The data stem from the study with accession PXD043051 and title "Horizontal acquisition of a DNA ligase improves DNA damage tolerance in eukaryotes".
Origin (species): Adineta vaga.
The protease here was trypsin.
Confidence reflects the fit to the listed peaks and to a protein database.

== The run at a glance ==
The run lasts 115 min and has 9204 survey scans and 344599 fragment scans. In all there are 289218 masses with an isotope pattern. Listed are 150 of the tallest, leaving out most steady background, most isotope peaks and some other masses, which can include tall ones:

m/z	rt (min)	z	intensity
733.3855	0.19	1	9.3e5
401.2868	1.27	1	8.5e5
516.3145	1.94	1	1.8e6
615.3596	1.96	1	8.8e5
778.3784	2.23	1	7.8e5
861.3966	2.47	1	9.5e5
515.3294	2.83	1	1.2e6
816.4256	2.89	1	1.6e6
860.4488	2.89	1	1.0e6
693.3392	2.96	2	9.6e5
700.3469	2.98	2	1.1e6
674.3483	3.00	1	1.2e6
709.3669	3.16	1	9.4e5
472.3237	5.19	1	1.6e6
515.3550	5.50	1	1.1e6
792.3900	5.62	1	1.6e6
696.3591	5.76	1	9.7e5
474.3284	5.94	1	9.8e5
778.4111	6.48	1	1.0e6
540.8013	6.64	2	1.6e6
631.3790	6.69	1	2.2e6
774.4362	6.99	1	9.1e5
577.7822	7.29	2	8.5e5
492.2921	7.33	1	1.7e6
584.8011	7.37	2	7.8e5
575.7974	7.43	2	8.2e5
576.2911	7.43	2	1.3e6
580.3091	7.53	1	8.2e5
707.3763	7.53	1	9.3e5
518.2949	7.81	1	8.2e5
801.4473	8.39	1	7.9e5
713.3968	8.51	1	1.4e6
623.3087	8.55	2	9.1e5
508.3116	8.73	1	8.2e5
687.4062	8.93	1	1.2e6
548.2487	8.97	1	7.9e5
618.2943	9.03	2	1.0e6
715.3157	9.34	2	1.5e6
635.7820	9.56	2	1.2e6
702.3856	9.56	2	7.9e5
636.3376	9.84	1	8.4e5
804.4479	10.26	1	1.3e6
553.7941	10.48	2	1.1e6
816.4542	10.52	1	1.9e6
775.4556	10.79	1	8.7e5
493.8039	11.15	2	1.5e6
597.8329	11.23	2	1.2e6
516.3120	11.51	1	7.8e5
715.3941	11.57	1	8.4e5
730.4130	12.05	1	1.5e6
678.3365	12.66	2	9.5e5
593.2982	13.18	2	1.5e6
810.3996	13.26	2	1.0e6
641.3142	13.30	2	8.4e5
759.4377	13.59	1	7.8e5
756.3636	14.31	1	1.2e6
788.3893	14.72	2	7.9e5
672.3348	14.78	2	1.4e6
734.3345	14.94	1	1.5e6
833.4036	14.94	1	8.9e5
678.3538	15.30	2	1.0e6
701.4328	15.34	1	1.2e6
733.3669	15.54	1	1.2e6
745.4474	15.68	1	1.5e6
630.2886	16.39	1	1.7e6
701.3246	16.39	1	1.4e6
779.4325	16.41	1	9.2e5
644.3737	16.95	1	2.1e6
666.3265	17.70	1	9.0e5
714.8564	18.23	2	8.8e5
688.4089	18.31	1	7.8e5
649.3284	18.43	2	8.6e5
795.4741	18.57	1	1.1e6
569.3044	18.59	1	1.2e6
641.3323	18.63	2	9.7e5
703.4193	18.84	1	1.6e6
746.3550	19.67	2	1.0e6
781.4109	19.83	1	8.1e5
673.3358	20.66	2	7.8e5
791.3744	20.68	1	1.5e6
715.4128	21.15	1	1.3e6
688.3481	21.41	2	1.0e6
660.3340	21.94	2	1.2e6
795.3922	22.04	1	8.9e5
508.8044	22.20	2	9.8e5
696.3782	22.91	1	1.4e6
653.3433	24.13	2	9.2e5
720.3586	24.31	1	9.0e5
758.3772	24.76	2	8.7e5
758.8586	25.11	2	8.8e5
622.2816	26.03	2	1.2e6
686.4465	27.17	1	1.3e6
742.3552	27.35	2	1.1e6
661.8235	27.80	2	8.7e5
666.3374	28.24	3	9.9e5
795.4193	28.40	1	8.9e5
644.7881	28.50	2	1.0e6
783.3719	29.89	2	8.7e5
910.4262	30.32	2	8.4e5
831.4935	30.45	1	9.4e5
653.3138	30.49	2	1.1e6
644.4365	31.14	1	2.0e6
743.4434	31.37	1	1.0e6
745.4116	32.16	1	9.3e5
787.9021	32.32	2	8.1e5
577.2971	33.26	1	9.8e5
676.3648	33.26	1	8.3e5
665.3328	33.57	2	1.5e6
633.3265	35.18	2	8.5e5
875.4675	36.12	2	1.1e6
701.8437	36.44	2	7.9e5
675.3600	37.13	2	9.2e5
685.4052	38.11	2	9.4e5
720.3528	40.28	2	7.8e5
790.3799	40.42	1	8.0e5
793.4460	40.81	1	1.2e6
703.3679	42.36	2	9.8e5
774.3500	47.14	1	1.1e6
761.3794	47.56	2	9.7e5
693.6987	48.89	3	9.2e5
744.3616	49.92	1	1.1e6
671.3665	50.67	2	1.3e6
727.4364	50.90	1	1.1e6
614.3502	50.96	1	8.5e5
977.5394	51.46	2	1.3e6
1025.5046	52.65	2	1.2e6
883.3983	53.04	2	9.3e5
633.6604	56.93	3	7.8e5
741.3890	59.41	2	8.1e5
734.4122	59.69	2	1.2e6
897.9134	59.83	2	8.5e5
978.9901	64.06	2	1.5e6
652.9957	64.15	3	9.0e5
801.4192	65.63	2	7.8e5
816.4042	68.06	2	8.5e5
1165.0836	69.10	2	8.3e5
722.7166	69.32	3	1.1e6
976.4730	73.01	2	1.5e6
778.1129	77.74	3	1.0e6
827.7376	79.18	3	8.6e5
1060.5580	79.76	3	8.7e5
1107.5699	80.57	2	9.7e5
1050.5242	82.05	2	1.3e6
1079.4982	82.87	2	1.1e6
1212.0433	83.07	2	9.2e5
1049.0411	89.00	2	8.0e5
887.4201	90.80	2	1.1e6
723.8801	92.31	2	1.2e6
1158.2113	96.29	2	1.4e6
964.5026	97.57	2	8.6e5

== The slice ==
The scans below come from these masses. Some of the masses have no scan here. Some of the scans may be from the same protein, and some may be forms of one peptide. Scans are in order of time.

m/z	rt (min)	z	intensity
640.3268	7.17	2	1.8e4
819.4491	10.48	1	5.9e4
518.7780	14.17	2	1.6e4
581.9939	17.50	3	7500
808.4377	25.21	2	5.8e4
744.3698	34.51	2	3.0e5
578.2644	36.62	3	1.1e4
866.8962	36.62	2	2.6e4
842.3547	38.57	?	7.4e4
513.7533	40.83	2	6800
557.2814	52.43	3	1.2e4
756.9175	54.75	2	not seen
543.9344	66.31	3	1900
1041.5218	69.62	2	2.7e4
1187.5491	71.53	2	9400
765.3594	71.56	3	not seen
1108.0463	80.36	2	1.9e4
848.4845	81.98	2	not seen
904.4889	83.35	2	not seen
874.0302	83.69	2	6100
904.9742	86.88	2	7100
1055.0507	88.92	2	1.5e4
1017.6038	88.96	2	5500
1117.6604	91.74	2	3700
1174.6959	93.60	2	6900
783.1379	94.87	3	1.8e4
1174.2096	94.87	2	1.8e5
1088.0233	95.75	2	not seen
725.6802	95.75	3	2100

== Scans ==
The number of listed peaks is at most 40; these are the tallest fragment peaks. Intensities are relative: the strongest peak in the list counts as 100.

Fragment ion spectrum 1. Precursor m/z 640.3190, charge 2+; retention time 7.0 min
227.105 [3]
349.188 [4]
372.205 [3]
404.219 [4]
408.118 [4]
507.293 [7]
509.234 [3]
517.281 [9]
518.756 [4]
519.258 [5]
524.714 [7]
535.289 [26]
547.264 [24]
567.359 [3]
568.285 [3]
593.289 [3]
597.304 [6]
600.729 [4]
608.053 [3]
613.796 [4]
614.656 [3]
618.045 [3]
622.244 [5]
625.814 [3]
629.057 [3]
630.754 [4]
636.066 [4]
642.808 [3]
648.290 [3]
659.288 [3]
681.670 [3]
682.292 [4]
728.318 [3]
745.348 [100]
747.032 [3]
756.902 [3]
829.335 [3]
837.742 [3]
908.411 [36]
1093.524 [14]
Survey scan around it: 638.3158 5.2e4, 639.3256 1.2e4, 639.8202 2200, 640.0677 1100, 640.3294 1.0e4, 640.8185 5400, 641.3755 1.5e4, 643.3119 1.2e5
Fragment assignments:
y3: 404.22
y4: 519.26
y5: 648.29
y6: 745.35
y7: 908.41
y8^2+: 518.76
y9: 1093.52
y9^2+: 547.26
b5: 535.29
y6-NH3: 728.32
b5-H2O: 517.28
a5: 507.29
internal GKY: 349.19
Leading candidate: SVGKYPEDQTR - secure, 99%

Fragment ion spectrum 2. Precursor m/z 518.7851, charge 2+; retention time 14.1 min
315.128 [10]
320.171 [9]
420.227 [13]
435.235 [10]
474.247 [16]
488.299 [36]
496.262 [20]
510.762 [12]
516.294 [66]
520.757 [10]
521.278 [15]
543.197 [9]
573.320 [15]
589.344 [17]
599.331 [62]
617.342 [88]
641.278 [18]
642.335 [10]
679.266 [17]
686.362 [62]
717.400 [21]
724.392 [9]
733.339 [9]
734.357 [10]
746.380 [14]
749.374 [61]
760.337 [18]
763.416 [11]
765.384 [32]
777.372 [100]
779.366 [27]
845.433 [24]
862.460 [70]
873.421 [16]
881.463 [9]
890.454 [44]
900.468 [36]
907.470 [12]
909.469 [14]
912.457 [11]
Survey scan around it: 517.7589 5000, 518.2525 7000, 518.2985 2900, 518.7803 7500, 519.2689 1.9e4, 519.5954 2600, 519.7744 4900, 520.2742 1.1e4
Fragment assignments:
y3: 420.23
y4: 521.28
y6: 717.40
b2: 320.17
b4: 516.29
b5: 617.34
b6: 777.37
b7: 890.45
y7-H2O: 862.46
b5-H2O: 599.33
b6-NH3: 760.34
b7-NH3: 873.42
a4: 488.30
a5: 589.34
a6: 749.37
Leading candidate: RYPVTC[Carbamidomethyl]LK - secure, 99%

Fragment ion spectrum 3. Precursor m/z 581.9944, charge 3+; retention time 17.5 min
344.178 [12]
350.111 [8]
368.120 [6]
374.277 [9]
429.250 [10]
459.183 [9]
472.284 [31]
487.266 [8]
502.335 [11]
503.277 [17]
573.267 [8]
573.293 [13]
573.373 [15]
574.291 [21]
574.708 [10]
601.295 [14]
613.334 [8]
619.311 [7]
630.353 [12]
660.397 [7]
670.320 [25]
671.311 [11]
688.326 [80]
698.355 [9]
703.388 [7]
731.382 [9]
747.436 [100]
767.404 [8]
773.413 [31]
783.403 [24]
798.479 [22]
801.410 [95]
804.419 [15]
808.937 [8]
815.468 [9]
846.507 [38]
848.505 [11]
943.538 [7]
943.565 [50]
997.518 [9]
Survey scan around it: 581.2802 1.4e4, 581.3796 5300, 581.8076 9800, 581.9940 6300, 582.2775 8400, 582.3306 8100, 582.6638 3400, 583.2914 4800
Fragment assignments:
y3: 374.28
y5: 502.34
y6: 573.37
y7: 660.40
y8: 747.44
y9: 846.51
y10: 943.57
y10^2+: 472.28
b5: 429.25
b7: 601.30
b8: 688.33
b9: 801.41
b8-H2O: 670.32
b9-H2O: 783.40
a9: 773.41
Leading candidate: KTAGAGDSLPVSSAGAVKK - secure, 99%

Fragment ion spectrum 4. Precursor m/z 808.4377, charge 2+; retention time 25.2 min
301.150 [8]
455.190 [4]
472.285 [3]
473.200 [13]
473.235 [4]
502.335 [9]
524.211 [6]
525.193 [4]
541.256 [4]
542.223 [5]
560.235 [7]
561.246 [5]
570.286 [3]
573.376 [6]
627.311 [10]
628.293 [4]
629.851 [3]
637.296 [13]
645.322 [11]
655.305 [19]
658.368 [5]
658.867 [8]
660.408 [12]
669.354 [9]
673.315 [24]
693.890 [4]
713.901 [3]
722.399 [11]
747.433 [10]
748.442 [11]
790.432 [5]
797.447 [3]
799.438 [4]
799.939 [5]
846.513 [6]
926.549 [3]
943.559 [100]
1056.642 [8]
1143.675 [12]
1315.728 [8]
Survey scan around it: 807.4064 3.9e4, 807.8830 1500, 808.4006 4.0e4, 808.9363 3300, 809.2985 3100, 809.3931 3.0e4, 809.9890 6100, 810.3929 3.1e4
Relative to scan 3, this peptide measures about 128.10 Da lighter. Recurring here: scan 3's y5, y6, y7, y8, y9, y10 and y10^2+. Shifted by that mass: scan 3's b5 to 301.15 (b4 here), b7 to 473.20 (b6 here), b8 to 560.24 (b7 here), b9 to 673.32 (b8 here).
Fragment assignments:
y5: 502.34
y6: 573.38
y7: 660.41
y8: 747.43
y9: 846.51
y10: 943.56
y10^2+: 472.29
y11: 1056.64
y12: 1143.68
y13^2+: 629.85
y14: 1315.73
y14^2+: 658.37
y15^2+: 693.89
y16^2+: 722.40
b4: 301.15
b6: 473.20
b7: 560.24
b8: 673.32
y10-NH3: 926.55
b6-H2O: 455.19
b7-H2O: 542.22
b8-H2O: 655.31
a8: 645.32
precursor-H2O^2+: 799.44
precursor-NH3^2+: 799.94
Leading candidate: TAGAGDSLPVSSAGAVKK - secure, 99%

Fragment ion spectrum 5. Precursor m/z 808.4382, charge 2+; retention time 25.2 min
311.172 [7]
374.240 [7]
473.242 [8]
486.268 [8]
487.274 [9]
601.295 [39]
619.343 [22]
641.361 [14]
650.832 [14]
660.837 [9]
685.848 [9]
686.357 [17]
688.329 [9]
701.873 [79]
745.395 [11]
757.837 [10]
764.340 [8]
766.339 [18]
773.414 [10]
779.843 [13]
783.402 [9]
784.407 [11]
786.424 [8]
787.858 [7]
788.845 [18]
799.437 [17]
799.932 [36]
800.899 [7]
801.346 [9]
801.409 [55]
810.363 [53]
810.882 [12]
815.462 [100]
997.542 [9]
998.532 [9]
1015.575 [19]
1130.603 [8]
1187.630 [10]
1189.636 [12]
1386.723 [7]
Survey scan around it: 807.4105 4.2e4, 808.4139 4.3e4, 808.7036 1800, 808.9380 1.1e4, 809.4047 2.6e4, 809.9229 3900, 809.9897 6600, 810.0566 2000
Relative to scan 3, the neutral mass is about 128.10 Da lighter. Recurring here: that scan's b7, b8 and b9. Moved by the same mass: scan 3's y5 to 374.24 (y4 here), y8 to 619.34 (y7 here), y10 to 815.46 (y9 here).
Fragment assignments:
y4: 374.24
y7: 619.34
y9: 815.46
y11: 1015.58
y12: 1130.60
y13: 1187.63
y16: 1386.72
b6: 486.27
b7: 601.30
b8: 688.33
b9: 801.41
b11: 997.54
b16^2+: 685.85
b9-H2O: 783.40
a9: 773.41
precursor-H2O^2+: 799.44
precursor-NH3^2+: 799.93
Leading candidate: KTAGAGDSLPVSSAGAVK - secure, 99%

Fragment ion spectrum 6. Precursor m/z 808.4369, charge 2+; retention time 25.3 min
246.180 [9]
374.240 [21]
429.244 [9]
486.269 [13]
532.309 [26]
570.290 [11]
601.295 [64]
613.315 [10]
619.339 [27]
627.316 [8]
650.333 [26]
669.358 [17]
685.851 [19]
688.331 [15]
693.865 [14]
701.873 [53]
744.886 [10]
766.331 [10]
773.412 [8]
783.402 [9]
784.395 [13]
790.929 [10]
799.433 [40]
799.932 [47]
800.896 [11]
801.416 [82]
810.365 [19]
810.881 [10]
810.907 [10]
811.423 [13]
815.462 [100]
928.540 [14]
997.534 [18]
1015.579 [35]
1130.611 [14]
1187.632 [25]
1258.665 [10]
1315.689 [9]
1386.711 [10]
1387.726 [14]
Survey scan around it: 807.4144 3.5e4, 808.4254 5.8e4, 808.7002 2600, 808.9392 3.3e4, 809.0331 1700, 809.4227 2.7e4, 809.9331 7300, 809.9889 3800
Same precursor as scan 5 and at about the same time. The peaks in common include that scan's b16^2+, y4, y7, y9, y11, y12, y13 and y16.
Fragment assignments:
y2: 246.18
y4: 374.24
y6: 532.31
y7: 619.34
y9: 815.46
y10: 928.54
y11: 1015.58
y12: 1130.61
y13: 1187.63
y14: 1258.67
y15: 1315.69
y16: 1386.71
y16^2+: 693.87
b5: 429.24
b6: 486.27
b7: 601.30
b8: 688.33
b9: 801.42
b11: 997.53
b15^2+: 650.33
b16^2+: 685.85
b9-H2O: 783.40
b9-NH3: 784.40
b14-NH3^2+: 613.32
a9: 773.41
precursor-H2O^2+: 799.43
precursor-NH3^2+: 799.93
Leading candidate: KTAGAGDSLPVSSAGAVK - secure, 99%

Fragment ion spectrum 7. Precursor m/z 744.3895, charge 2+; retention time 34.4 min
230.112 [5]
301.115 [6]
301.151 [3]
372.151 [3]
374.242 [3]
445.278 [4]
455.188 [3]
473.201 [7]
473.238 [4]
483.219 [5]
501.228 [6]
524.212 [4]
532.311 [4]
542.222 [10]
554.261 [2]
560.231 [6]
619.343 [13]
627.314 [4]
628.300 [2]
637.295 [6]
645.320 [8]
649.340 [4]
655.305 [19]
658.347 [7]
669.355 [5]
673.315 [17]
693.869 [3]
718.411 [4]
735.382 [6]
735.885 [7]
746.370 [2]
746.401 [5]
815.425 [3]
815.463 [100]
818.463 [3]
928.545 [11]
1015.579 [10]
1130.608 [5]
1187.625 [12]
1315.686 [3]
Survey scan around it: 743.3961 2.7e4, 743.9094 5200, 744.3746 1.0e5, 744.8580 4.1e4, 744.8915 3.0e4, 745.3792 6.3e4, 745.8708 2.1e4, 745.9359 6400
Relative to scan 6, the neutral mass is about 128.09 Da lighter. Recurring here: scan 6's y7, y9, y10, y11, y12, y13, y15 and y16^2+. Shifted by that mass: scan 6's b5 to 301.15 (b4 here), b7 to 473.20 (b6 here), b8 to 560.23 (b7 here), b9 to 673.32 (b8 here).
Fragment assignments:
y4: 374.24
y5: 445.28
y6: 532.31
y7: 619.34
y8: 718.41
y9: 815.46
y10: 928.55
y11: 1015.58
y12: 1130.61
y13: 1187.63
y15: 1315.69
y15^2+: 658.35
y16^2+: 693.87
b3: 230.11
b4: 301.15
b6: 473.20
b7: 560.23
b8: 673.32
y15-H2O^2+: 649.34
b6-H2O: 455.19
b7-H2O: 542.22
b8-H2O: 655.31
a8: 645.32
precursor-H2O^2+: 735.38
internal GAGD: 301.12
precursor-H2O^2+ M+1: 735.89
Leading candidate: TAGAGDSLPVSSAGAVK - secure, 99%

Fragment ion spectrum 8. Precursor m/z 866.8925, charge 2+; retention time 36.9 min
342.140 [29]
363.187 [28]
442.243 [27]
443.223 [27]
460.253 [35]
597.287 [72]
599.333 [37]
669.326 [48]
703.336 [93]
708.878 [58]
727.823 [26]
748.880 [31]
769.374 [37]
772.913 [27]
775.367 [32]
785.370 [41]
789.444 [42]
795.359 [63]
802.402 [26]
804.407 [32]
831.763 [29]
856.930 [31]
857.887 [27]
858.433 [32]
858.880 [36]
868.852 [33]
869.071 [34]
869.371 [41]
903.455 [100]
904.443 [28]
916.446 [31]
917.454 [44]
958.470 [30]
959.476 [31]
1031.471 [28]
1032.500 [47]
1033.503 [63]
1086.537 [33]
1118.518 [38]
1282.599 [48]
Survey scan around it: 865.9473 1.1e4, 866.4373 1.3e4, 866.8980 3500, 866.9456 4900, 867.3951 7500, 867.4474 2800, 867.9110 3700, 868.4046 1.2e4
Fragment assignments:
y4: 460.25
y6: 703.34
y7: 802.40
y8: 903.46
y9: 1032.50
y11: 1282.60
y14^2+: 785.37
y4-H2O: 442.24
y4-NH3: 443.22
precursor-H2O^2+: 857.89
Leading candidate: YVGMSYETVDQQQGK - secure, 99%

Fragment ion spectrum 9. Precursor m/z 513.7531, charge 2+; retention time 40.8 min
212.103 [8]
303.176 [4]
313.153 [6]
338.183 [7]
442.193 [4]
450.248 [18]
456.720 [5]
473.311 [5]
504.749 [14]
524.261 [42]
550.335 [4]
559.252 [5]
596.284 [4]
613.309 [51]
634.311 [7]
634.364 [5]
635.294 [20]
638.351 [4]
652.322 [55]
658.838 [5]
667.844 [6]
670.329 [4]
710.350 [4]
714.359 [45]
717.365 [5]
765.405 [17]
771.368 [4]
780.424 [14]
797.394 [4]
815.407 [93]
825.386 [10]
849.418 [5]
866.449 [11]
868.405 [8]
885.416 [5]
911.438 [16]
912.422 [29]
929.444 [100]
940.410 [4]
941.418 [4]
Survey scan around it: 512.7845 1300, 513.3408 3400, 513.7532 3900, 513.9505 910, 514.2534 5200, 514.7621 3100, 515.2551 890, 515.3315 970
Fragment assignments:
y2: 303.18
y3: 450.25
y4: 613.31
y5: 714.36
y6: 815.41
y7: 929.44
b2: 212.10
b3: 313.15
y4-NH3: 596.28
y6-H2O: 797.39
y7-H2O: 911.44
y7-NH3: 912.42
y7-NH3^2+: 456.72
b5-H2O: 559.25
precursor-H2O^2+: 504.75
Leading candidate: PNTTYFQR - secure, 99%

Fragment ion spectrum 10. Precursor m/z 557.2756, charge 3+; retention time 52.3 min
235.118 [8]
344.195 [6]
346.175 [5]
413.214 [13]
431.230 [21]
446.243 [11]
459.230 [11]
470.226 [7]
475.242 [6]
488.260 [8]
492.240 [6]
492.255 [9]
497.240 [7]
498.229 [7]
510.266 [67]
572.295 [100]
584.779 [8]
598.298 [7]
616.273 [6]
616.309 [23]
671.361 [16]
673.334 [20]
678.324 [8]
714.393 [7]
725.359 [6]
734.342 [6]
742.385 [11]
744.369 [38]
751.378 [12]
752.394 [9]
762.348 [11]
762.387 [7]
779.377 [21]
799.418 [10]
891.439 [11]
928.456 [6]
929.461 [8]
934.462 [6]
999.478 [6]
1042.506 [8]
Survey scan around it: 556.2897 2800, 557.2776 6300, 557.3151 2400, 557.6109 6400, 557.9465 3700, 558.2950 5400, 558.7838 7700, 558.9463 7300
Fragment assignments: none made
Leading candidate: no peptide assigned

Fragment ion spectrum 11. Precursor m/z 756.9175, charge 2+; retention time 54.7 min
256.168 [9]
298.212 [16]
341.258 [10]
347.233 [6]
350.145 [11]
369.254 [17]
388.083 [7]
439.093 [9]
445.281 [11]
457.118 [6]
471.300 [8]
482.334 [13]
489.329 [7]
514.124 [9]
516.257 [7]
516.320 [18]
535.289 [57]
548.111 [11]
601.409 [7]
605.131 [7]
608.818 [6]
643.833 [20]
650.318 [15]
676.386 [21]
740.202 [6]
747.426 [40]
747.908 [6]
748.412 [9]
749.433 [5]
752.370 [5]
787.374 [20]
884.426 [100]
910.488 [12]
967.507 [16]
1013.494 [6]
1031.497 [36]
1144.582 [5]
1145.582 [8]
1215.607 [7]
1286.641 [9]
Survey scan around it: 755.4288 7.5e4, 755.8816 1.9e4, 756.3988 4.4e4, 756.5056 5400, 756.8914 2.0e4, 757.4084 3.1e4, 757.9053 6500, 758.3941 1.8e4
Fragment assignments:
y4: 535.29
y5: 650.32
y6: 787.37
y7: 884.43
y8: 1031.50
y8^2+: 516.26
y9: 1144.58
y10: 1215.61
y11: 1286.64
y11^2+: 643.83
b3: 298.21
b4: 369.25
b5: 482.33
y8-H2O: 1013.49
a4: 341.26
precursor-H2O^2+: 747.91
precursor-NH3^2+: 748.41
internal LAA: 256.17
internal PHD: 350.15
Leading candidate: LLAALFPHDPQYK - secure, 99%

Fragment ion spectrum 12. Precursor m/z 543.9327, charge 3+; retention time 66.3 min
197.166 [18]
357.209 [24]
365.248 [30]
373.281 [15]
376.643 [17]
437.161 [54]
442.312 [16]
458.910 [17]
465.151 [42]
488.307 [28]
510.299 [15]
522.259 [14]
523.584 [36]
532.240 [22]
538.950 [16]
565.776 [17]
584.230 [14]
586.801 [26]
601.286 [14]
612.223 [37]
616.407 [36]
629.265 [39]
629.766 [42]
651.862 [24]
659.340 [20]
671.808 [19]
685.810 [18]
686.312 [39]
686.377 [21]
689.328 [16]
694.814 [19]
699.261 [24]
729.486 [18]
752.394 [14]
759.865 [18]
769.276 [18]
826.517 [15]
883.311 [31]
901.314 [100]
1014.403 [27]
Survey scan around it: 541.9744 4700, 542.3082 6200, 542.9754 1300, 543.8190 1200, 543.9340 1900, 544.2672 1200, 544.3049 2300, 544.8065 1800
Fragment assignments:
y3: 373.28
y4: 488.31
y5: 616.41
y6: 729.49
y6^2+: 365.25
y11^2+: 651.86
b4: 465.15
b5: 612.22
b6: 699.26
b8: 901.31
b9: 1014.40
b11^2+: 629.27
b12^2+: 685.81
y7-H2O: 826.52
y12-H2O^2+: 686.38
b8-H2O: 883.31
a4: 437.16
a5: 584.23
b11^2+ M+1: 629.77
Leading candidate: C[Pyro-carbamidomethyl]PSHFSSDLKDLLK - favoured, 70%; other - outside chance, 30%

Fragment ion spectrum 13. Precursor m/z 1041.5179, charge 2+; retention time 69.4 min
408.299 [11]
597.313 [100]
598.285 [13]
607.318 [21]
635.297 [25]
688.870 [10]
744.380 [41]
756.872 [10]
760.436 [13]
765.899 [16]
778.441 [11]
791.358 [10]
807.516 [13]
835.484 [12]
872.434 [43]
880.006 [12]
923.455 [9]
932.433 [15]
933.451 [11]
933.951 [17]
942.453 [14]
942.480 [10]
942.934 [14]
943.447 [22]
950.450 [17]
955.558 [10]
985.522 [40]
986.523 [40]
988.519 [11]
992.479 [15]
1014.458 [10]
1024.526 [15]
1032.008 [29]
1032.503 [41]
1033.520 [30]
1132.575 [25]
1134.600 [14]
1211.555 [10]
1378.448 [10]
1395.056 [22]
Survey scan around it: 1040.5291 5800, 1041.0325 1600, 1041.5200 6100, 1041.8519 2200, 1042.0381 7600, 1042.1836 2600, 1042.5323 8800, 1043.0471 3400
Fragment assignments:
y5: 597.31
y6: 744.38
y7: 872.43
y8: 985.52
y9: 1132.58
y16^2+: 942.45
b6: 635.30
b9: 950.45
y13-H2O^2+: 765.90
y16-H2O^2+: 933.45
y16-NH3^2+: 933.95
b9-H2O: 932.43
precursor-H2O^2+: 1032.50
y8 M+1: 986.52
Leading candidate: VVYGDTDSLFIQFPHSTR - probable, 90%

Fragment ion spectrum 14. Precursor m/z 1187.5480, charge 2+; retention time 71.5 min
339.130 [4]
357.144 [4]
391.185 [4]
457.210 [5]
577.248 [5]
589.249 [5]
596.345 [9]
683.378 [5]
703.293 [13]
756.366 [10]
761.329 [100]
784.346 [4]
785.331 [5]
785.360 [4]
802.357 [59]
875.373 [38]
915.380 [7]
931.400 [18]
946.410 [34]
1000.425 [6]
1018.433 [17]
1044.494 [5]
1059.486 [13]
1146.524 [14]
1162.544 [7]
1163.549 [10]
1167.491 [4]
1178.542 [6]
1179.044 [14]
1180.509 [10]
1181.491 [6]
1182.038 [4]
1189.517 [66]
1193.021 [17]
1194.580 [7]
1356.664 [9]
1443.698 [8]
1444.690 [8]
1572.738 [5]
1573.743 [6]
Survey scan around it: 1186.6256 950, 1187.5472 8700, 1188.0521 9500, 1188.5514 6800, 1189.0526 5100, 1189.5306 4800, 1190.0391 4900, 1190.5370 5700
Fragment assignments: none made
Leading candidate: no peptide assigned

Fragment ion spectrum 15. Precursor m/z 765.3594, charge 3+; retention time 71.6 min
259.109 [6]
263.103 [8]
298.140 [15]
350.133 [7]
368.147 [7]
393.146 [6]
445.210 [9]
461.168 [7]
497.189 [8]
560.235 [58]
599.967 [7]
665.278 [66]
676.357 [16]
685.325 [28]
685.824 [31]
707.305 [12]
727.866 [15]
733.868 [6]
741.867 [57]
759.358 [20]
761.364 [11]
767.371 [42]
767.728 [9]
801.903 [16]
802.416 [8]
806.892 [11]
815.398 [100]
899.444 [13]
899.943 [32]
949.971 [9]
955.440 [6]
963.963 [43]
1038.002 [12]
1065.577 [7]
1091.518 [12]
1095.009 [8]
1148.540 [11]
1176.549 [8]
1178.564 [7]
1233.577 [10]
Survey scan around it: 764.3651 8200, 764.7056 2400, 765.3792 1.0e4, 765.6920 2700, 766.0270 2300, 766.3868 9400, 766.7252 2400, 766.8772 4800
Fragment assignments:
y3: 368.15
y4: 497.19
y6: 665.28
b12^2+: 685.33
b13^2+: 741.87
b14^2+: 815.40
b16^2+: 899.44
b17^2+: 963.96
b19^2+: 1095.01
y3-H2O: 350.13
b14-NH3^2+: 806.89
precursor-H2O^3+: 759.36
internal FD: 263.10
internal PAE: 298.14
internal FPAE: 445.21
internal PAEFD: 560.24
b12^2+ M+1: 685.82
Leading candidate: YDEKPLTHAANELFPAEFDS - probable, 90%

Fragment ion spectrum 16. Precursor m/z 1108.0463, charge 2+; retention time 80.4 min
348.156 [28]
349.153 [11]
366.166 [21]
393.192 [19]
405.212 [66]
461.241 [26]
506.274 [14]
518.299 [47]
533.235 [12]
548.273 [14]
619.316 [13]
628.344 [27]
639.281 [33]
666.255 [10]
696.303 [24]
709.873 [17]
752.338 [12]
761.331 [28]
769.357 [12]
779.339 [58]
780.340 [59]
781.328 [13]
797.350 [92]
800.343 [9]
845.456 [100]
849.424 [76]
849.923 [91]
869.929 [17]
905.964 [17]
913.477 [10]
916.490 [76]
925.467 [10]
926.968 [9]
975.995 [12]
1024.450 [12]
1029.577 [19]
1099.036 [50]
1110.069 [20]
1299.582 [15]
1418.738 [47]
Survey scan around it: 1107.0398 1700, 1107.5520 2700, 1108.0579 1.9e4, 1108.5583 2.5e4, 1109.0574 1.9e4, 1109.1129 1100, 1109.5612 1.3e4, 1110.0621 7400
Fragment assignments:
y3: 393.19
y4: 506.27
y7: 845.46
y8: 916.49
y9: 1029.58
y12: 1418.74
y12^2+: 709.87
y16^2+: 925.47
y17^2+: 976.00
b3: 366.17
b5: 639.28
b6: 696.30
b7: 797.35
b3-H2O: 348.16
b4-H2O: 461.24
b7-H2O: 779.34
a7: 769.36
precursor-H2O^2+: 1099.04
Leading candidate: TYTLC[Carbamidomethyl]GTPEYIAPEIIMSR - secure, 99%

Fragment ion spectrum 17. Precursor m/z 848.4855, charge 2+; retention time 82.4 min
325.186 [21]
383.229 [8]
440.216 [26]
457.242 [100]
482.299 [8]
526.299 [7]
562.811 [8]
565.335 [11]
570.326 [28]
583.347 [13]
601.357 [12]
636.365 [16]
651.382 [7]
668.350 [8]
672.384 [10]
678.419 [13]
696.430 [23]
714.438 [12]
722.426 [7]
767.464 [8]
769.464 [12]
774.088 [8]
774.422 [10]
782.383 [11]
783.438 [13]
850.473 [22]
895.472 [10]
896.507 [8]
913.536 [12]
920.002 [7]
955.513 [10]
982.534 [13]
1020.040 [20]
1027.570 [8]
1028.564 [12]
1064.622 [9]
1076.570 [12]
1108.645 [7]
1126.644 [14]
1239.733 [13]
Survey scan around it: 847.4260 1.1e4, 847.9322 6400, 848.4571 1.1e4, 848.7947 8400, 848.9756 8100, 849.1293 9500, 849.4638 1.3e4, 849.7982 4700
Fragment assignments:
y4: 457.24
y5: 570.33
y8: 783.44
y10: 982.53
b6: 601.36
b7: 714.44
b9: 913.54
b12: 1126.64
b13: 1239.73
y4-NH3: 440.22
b4-H2O: 383.23
b5-H2O: 482.30
b6-H2O: 583.35
b7-H2O: 696.43
b8-H2O: 767.46
b9-NH3: 896.51
b12-H2O: 1108.65
internal LPN: 325.19
Leading candidate: LLSSVTIAQGGVLPNIN - probable, 90%

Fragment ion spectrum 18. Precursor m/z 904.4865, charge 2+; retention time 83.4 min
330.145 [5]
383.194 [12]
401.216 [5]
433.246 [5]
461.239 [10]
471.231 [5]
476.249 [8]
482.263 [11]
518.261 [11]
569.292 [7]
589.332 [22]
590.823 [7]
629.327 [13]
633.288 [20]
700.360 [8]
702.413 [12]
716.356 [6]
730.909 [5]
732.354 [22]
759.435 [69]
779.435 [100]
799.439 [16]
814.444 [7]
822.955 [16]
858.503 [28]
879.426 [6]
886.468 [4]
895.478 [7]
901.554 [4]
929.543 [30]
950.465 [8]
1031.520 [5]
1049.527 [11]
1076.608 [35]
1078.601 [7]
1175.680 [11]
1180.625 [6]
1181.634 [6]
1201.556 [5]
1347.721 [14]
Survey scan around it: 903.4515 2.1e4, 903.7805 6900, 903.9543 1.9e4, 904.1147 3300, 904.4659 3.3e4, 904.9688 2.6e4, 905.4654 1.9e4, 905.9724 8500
Fragment assignments:
y6: 589.33
y7: 702.41
y8: 759.44
y9: 858.50
y10: 929.54
y11: 1076.61
y12: 1175.68
y14: 1347.72
y15^2+: 730.91
y16^2+: 779.44
y17^2+: 822.96
b4: 461.24
b5: 518.26
b6: 633.29
b7: 732.35
b8: 879.43
b9: 950.47
b10: 1049.53
y17-NH3^2+: 814.44
b3-H2O: 330.15
b10-H2O: 1031.52
a4: 433.25
precursor-H2O^2+: 895.48
internal PLGD: 383.19
internal PLGDV: 482.26
internal PLGDVF: 629.33
Leading candidate: YSPLGDVFAVGLGNGTIK - secure, 99%

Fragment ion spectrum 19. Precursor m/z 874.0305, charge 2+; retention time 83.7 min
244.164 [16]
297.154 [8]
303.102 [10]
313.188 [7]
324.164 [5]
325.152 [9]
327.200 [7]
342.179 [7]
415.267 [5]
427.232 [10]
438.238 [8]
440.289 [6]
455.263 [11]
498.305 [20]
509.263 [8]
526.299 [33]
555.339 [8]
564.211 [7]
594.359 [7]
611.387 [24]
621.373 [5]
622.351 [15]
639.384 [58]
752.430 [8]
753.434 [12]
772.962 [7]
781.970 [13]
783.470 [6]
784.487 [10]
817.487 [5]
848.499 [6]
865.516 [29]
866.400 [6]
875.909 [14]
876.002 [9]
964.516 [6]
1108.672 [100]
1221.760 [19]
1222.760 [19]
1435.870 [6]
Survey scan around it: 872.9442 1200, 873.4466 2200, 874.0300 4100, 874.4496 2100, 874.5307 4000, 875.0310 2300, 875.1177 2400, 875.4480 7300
Fragment assignments:
y2: 244.16
y7: 784.49
y10: 1108.67
y11: 1221.76
y11^2+: 611.39
y15^2+: 781.97
y16^2+: 817.49
b3: 313.19
b5: 427.23
b6: 526.30
b7: 639.38
y8-H2O^2+: 440.29
y15-H2O^2+: 772.96
b6-NH3: 509.26
b7-H2O: 621.37
b7-NH3: 622.35
a6: 498.31
precursor-NH3^2+: 865.52
internal NIN: 342.18
y11 M+1: 1222.76
Leading candidate: IAQGGVLPNINSLLLPK - secure, 99%

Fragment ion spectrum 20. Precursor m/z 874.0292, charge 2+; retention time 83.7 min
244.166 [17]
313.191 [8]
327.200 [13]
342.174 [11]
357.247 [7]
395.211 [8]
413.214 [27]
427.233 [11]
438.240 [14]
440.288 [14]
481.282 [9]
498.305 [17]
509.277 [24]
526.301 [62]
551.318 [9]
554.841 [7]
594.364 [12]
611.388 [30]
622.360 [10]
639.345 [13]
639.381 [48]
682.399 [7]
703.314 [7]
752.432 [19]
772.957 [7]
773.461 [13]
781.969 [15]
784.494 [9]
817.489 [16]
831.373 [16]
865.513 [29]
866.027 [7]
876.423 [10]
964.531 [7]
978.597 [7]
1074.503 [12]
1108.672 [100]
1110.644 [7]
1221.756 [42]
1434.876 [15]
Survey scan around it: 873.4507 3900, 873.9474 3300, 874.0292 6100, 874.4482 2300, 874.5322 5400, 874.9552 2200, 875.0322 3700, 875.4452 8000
Same precursor as scan 19 and at about the same time. The peaks in common include that scan's b7, y2, y7, y10, y11, y11^2+, y15^2+ and y16^2+.
Fragment assignments:
y2: 244.17
y3: 357.25
y7: 784.49
y10: 1108.67
y10^2+: 554.84
y11: 1221.76
y11^2+: 611.39
y14: 1434.88
y15^2+: 781.97
y16^2+: 817.49
b3: 313.19
b5: 427.23
b6: 526.30
b7: 639.38
y8-H2O^2+: 440.29
y15-H2O^2+: 772.96
y15-NH3^2+: 773.46
b6-NH3: 509.28
b7-NH3: 622.36
a6: 498.31
precursor-NH3^2+: 865.51
internal PNINSL: 639.35
Leading candidate: IAQGGVLPNINSLLLPK - secure, 99%

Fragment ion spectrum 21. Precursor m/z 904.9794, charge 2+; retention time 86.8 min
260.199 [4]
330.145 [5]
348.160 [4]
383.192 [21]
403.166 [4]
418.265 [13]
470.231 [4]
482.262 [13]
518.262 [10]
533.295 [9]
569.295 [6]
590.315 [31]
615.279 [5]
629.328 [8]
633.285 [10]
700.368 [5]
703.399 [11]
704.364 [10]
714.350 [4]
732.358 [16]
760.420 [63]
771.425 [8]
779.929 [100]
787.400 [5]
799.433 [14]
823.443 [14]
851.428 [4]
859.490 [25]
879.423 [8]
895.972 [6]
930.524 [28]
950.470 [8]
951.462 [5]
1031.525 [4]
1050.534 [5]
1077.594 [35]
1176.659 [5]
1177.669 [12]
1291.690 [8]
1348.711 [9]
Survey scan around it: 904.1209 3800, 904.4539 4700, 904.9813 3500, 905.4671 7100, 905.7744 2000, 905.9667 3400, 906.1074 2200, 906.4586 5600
Against scan 18, the neutral mass is about 0.99 Da heavier. The peaks in common include scan 18's b5, b6, b7, b8 and b9. Shifted by that mass: scan 18's y6 to 590.32, y7 to 703.40, y8 to 760.42, y9 to 859.49, y10 to 930.52.
Fragment assignments:
y2: 260.20
y4: 418.27
y5: 533.30
y6: 590.32
y7: 703.40
y8: 760.42
y9: 859.49
y10: 930.52
y11: 1077.59
y12: 1176.66
y13: 1291.69
y14: 1348.71
y16^2+: 779.93
y17^2+: 823.44
b3: 348.16
b5: 518.26
b6: 633.29
b7: 732.36
b8: 879.42
b9: 950.47
b3-H2O: 330.15
b6-H2O: 615.28
b7-H2O: 714.35
b10-H2O: 1031.53
a7: 704.36
a8: 851.43
precursor-H2O^2+: 895.97
internal PLGD: 383.19
internal PLGDV: 482.26
internal PLGDVF: 629.33
Leading candidate: YSPLGDVFAVGLGN[Deamidated]GTIK - secure, 99%

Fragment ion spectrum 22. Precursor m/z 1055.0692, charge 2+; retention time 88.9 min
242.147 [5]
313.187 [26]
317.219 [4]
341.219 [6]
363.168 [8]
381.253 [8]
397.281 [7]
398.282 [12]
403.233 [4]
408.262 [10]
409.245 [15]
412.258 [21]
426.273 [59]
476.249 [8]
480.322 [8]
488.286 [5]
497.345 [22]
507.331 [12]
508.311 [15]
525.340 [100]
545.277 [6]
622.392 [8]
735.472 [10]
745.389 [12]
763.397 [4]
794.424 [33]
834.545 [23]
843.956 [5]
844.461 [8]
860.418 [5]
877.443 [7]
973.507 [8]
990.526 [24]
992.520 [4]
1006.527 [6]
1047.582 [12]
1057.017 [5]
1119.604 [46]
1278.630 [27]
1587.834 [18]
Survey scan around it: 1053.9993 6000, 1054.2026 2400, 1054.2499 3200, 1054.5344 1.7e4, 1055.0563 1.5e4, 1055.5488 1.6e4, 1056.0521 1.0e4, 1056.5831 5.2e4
Fragment assignments: none made
Leading candidate: no confident match

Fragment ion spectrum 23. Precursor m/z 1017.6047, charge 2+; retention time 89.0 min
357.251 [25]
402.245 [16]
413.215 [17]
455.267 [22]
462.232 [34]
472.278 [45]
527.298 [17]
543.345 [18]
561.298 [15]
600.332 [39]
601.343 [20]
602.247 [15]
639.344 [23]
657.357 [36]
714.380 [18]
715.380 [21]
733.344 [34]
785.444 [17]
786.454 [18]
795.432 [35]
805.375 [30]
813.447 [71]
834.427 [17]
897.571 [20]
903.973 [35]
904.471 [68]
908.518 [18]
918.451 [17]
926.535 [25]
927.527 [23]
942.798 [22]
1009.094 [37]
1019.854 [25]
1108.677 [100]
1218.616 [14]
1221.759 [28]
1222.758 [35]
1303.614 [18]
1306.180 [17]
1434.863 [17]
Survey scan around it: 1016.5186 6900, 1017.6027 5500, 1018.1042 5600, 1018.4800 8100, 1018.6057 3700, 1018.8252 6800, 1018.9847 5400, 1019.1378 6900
Compared with scan 19, the neutral mass is about 287.15 Da heavier. The peaks in common include that scan's y10 and y11. Shifted by that mass: that scan's b3 to 600.33 (b6 here), b5 to 714.38 (b8 here), b6 to 813.45 (b9 here), b7 to 926.54 (b10 here).
Fragment assignments:
y3: 357.25
y8: 897.57
y10: 1108.68
y11: 1221.76
y14: 1434.86
b5: 472.28
b6: 600.33
b7: 657.36
b8: 714.38
b9: 813.45
b10: 926.54
b7-H2O: 639.34
b9-H2O: 795.43
b10-H2O: 908.52
precursor-NH3^2+: 1009.09
y11 M+1: 1222.76
Leading candidate: SVTIAQGGVLPNINSLLLPK - probable, 90%

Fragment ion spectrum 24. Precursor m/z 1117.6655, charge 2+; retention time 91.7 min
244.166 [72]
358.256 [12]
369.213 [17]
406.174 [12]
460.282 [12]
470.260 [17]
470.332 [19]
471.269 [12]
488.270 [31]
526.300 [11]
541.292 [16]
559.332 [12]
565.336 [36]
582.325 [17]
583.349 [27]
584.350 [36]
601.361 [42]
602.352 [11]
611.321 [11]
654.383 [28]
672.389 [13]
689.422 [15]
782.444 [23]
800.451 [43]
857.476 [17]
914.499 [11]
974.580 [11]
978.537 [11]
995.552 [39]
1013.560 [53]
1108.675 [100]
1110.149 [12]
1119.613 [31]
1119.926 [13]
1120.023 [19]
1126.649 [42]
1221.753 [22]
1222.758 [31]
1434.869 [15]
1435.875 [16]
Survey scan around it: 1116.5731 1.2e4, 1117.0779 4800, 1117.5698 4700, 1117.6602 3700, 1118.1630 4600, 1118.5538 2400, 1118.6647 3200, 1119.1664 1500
Compared with scan 23, the neutral mass is about 200.12 Da heavier. Shared peaks include that scan's y10, y11 and y14. Shifted by that mass: scan 23's b5 to 672.39 (b7 here), b6 to 800.45 (b8 here), b7 to 857.48 (b9 here), b8 to 914.50 (b10 here), b9 to 1013.56 (b11 here).
Fragment assignments:
y2: 244.17
y4: 470.33
y10: 1108.68
y11: 1221.75
y13^2+: 689.42
y14: 1434.87
b5: 488.27
b6: 601.36
b7: 672.39
b8: 800.45
b9: 857.48
b10: 914.50
b11: 1013.56
b12: 1126.65
b4-H2O: 369.21
b5-H2O: 470.26
b6-H2O: 583.35
b7-H2O: 654.38
b8-H2O: 782.44
b11-H2O: 995.55
y11 M+1: 1222.76
y14 M+1: 1435.88
Leading candidate: LSSVTIAQGGVLPNINSLLLPK - probable, 90%

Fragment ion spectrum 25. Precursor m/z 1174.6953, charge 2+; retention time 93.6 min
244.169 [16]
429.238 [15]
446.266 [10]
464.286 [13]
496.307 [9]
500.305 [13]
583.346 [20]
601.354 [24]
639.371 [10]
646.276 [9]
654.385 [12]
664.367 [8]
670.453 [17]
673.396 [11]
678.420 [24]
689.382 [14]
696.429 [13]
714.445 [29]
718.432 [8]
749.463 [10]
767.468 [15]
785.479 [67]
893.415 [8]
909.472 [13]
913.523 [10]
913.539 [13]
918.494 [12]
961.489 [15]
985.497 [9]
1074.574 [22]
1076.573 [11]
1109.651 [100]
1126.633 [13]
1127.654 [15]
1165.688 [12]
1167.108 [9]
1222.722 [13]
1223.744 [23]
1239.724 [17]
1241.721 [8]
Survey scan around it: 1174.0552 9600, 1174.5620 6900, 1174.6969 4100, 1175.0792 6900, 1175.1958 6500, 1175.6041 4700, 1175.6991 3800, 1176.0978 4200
Relative to scan 17, the neutral mass is about 652.42 Da heavier. Shared peaks include scan 17's b6, b7, b9, b12 and b13. Moved by the same mass: scan 17's y4 to 1109.65 (y10 here), y5 to 1222.72 (y11 here).
Fragment assignments:
y2: 244.17
y6: 670.45
y10: 1109.65
y11: 1222.72
y14^2+: 718.43
b5: 500.31
b6: 601.35
b7: 714.45
b8: 785.48
b9: 913.54
b12: 1126.63
b13: 1239.72
b6-H2O: 583.35
b7-H2O: 696.43
b8-H2O: 767.47
precursor-H2O^2+: 1165.69
internal IN[Deamidated]SL: 429.24
Leading candidate: LLSSVTIAQGGVLPNIN[Deamidated]SLLLPK - favoured, 80%; LLSSVTIAQGGVLPN[Deamidated]INSLLLPK - outside chance, 5%; other - outside chance, 15%

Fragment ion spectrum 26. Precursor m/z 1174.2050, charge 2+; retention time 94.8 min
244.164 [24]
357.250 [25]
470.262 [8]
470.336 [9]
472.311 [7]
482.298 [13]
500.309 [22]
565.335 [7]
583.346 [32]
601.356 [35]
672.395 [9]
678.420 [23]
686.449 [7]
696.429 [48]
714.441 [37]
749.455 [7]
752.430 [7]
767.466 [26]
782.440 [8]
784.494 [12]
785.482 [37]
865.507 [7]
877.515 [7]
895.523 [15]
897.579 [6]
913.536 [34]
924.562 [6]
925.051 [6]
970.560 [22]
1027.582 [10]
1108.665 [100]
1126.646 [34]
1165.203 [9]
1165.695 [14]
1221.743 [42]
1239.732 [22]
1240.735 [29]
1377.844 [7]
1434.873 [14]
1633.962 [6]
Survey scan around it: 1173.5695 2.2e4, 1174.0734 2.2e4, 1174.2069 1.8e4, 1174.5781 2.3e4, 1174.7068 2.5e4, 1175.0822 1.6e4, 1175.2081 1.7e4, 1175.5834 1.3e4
Against scan 24, this peptide measures about 113.08 Da heavier. The peaks in common include that scan's y2, y4, y10, y11 and y14. Shifted by that mass: scan 24's b5 to 601.36 (b6 here), b6 to 714.44 (b7 here), b7 to 785.48 (b8 here), b8 to 913.54 (b9 here), b9 to 970.56 (b10 here).
Fragment assignments:
y2: 244.16
y3: 357.25
y4: 470.34
y7: 784.49
y8: 897.58
y10: 1108.67
y11: 1221.74
y13: 1377.84
y14: 1434.87
y16: 1633.96
y18^2+: 924.56
b5: 500.31
b6: 601.36
b7: 714.44
b8: 785.48
b9: 913.54
b10: 970.56
b11: 1027.58
b12: 1126.65
b13: 1239.73
y17-NH3^2+: 865.51
b5-H2O: 482.30
b6-H2O: 583.35
b7-H2O: 696.43
b8-H2O: 767.47
b9-H2O: 895.52
a5: 472.31
a7: 686.45
precursor-H2O^2+: 1165.20
precursor-NH3^2+: 1165.70
b13 M+1: 1240.74
Leading candidate: LLSSVTIAQGGVLPNINSLLLPK - secure, 99%

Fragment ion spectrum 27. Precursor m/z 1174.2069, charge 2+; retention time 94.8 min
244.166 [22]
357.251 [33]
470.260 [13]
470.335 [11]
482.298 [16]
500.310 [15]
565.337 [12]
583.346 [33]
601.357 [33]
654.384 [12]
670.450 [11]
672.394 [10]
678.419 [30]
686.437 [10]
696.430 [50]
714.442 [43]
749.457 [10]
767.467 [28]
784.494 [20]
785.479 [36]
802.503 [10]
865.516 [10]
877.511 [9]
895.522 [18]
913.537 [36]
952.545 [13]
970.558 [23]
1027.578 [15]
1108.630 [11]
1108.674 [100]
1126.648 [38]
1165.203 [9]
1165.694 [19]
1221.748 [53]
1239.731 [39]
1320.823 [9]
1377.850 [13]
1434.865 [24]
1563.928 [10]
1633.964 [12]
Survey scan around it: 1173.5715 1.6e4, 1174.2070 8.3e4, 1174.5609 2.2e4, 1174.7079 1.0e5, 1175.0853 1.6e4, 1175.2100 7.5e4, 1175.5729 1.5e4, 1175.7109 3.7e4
Same precursor as scan 26 and at about the same time. Shared peaks include scan 26's y3, y4, y7, y10, y11, y13, y14 and y16.
Fragment assignments:
y2: 244.17
y3: 357.25
y4: 470.34
y6: 670.45
y7: 784.49
y10: 1108.67
y11: 1221.75
y12: 1320.82
y13: 1377.85
y14: 1434.87
y16: 1633.96
b5: 500.31
b6: 601.36
b7: 714.44
b8: 785.48
b9: 913.54
b10: 970.56
b11: 1027.58
b12: 1126.65
b13: 1239.73
b16: 1563.93
y17-NH3^2+: 865.52
b5-H2O: 482.30
b6-H2O: 583.35
b7-H2O: 696.43
b8-H2O: 767.47
b9-H2O: 895.52
b10-H2O: 952.55
b12-H2O: 1108.63
precursor-H2O^2+: 1165.20
precursor-NH3^2+: 1165.69
Leading candidate: LLSSVTIAQGGVLPNINSLLLPK - secure, 99%

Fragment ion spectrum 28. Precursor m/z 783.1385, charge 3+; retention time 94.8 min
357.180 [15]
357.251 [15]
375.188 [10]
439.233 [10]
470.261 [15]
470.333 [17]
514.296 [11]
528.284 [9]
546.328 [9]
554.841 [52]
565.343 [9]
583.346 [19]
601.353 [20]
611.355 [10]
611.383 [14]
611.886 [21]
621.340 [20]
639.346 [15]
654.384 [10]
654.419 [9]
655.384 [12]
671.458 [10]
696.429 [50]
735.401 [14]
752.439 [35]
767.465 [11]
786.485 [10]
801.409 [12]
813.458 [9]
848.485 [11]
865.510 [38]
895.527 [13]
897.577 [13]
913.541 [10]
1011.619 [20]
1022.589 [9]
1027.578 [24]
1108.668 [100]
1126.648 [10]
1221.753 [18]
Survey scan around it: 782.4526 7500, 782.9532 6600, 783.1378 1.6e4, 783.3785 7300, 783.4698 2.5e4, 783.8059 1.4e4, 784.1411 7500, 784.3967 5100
The same neutral mass as scan 26, at another charge and at about the same time. Shared peaks include that scan's b9, b11, b12, y3, y4, y8, y10 and y11.
Fragment assignments:
y3: 357.25
y4: 470.33
y8: 897.58
y9: 1011.62
y10: 1108.67
y10^2+: 554.84
y11: 1221.75
y11^2+: 611.38
b6: 601.35
b9: 913.54
b11: 1027.58
b12: 1126.65
y10-NH3^2+: 546.33
y17-NH3^2+: 865.51
b6-H2O: 583.35
b7-H2O: 696.43
b8-H2O: 767.47
b9-H2O: 895.53
internal SSVT: 375.19
internal PNIN: 439.23
internal PNINSL: 639.35
Leading candidate: LLSSVTIAQGGVLPNINSLLLPK - probable, 90%

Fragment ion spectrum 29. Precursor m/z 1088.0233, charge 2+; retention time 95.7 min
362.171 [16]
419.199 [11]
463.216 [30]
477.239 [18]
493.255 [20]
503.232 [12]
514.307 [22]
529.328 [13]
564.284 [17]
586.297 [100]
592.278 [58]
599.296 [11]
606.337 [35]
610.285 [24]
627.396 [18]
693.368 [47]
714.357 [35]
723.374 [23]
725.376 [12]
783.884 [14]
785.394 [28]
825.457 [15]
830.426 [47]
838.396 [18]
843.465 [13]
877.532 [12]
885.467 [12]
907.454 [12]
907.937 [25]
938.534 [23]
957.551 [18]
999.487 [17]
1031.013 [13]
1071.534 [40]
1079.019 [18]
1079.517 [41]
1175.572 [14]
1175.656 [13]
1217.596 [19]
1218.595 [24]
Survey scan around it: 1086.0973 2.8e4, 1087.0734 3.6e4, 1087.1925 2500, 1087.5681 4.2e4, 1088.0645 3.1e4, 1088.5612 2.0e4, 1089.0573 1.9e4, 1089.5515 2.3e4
Fragment assignments:
y4: 493.26
y5: 606.34
y6: 693.37
y7: 830.43
y15^2+: 907.45
b3: 362.17
b4: 463.22
b5: 610.29
b6: 723.37
b7: 838.40
y3-NH3: 419.20
b5-H2O: 592.28
precursor-H2O^2+: 1079.02
precursor-NH3^2+: 1079.52
Leading candidate: DFVTFLDYGWTHSIGNFR - secure, 99%
Probable co-eluting peptide: ILIGMVDTIFADVAQPDQAR, 2+, precursor 1087.07. Ions: y5 586.30, y6 714.36, y7 785.39, b8 843.47, y9 999.49, y11 1217.60

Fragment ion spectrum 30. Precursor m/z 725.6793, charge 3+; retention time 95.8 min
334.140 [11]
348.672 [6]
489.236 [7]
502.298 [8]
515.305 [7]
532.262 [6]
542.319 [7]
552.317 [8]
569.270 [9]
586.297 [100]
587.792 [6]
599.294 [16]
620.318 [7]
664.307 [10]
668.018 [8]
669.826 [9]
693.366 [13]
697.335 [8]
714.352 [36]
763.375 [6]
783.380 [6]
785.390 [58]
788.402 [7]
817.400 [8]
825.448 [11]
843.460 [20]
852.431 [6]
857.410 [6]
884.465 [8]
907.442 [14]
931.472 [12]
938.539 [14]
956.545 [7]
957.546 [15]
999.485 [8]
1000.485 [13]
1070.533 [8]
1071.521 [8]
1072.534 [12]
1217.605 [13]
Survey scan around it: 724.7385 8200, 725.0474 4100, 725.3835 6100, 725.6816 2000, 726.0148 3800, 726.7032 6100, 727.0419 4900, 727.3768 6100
Fragment assignments:
y6: 693.37
y8: 931.47
y10^2+: 587.79
y13^2+: 783.38
y15^2+: 907.44
Leading candidate: DFVTFLDYGWTHSIGNFR - probable, 90%
Probable co-eluting peptide: ILIGMVDTIFADVAQPDQAR, 3+, precursor 725.05. Ions: y5 586.30, y6 714.35, y7 785.39, b8 843.46, y8 884.47, b9 956.55, y9 999.49

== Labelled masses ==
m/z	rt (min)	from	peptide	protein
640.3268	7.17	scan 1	SVGKYPEDQTR	cAMP-dependent protein kinase (A0A814B3H8)
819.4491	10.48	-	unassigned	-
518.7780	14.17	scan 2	RYPVTC[Carbamidomethyl]LK	Uncharacterized protein (A0A813VY93)
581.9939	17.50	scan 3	KTAGAGDSLPVSSAGAVKK	H2Abd
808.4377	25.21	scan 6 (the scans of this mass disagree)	KTAGAGDSLPVSSAGAVK	H2Abd
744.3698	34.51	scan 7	TAGAGDSLPVSSAGAVK	H2Abd
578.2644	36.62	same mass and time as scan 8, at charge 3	YVGMSYETVDQQQGK	DNA polymerase (A0A814S8S3)
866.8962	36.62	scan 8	YVGMSYETVDQQQGK	DNA polymerase (A0A814S8S3)
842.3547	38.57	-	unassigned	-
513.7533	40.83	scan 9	PNTTYFQR	Brix domain-containing protein (A0A814CA74)
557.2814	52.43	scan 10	unassigned	-
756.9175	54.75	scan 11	LLAALFPHDPQYK	Brix domain-containing protein (A0A814CA74)
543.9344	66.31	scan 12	C[Pyro-carbamidomethyl]PSHFSSDLKDLLK (uncertain)	cAMP-dependent protein kinase (A0A814B3H8), if the peptide is right
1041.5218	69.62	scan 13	VVYGDTDSLFIQFPHSTR	DNA polymerase (A0A814S8S3)
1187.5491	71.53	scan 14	unassigned	-
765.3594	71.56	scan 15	YDEKPLTHAANELFPAEFDS	cAMP-dependent protein kinase (A0A814B3H8)
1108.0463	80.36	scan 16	TYTLC[Carbamidomethyl]GTPEYIAPEIIMSR	cAMP-dependent protein kinase (A0A814B3H8)
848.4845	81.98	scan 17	LLSSVTIAQGGVLPNIN	H2Abd
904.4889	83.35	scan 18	YSPLGDVFAVGLGNGTIK	Uncharacterized protein (A0A813VY93)
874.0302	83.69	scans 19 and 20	IAQGGVLPNINSLLLPK	H2Abd
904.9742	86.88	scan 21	YSPLGDVFAVGLGN[Deamidated]GTIK	Uncharacterized protein (A0A813VY93)
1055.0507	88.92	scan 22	unassigned	-
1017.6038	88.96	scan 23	SVTIAQGGVLPNINSLLLPK	H2Abd
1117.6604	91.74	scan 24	LSSVTIAQGGVLPNINSLLLPK	H2Abd
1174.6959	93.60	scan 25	LLSSVTIAQGGVLPNIN[Deamidated]SLLLPK (site uncertain)	H2Abd
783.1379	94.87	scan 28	LLSSVTIAQGGVLPNINSLLLPK	H2Abd
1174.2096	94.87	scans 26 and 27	LLSSVTIAQGGVLPNINSLLLPK	H2Abd
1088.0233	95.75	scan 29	DFVTFLDYGWTHSIGNFR	a variant or close relative of DNA polymerase (A0A814S8S3)
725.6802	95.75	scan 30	DFVTFLDYGWTHSIGNFR	a variant or close relative of DNA polymerase (A0A814S8S3)

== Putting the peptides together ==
- Scans 1, 15 and 16: 3 peptides of cAMP-dependent protein kinase (EDS130_LOCUS10792, A0A814B3H8, Adineta ricciae). These scans cover residues 142-152, 203-221 and 334-353 of its 354 residues. Scan 12 may belong here too.
- Scans 2, 18 and 21: 2 peptides of Uncharacterized protein (JYZ213_LOCUS7509, A0A813VY93, Adineta steineri). These scans cover residues 134-151 and 172-179 of its 437 residues.
- Scans 3, 4, 5, 6, 7, 17, 19, 20, 23, 24, 25, 26, 27 and 28: 9 peptides of Histone H2A (H2Abd, B2ZF75, Adineta vaga). These scans cover residues 104-145 of its 155 residues.
- Scans 8, 13, 29 and 30: 3 peptides of DNA polymerase (EDS130_LOCUS26695, A0A814S8S3, Adineta ricciae) or of its close relatives.
- Scans 9 and 11: 2 peptides of Brix domain-containing protein (EDS130_LOCUS22388, A0A814CA74, Adineta ricciae). These scans cover residues 150-157 and 247-259 of its 335 residues.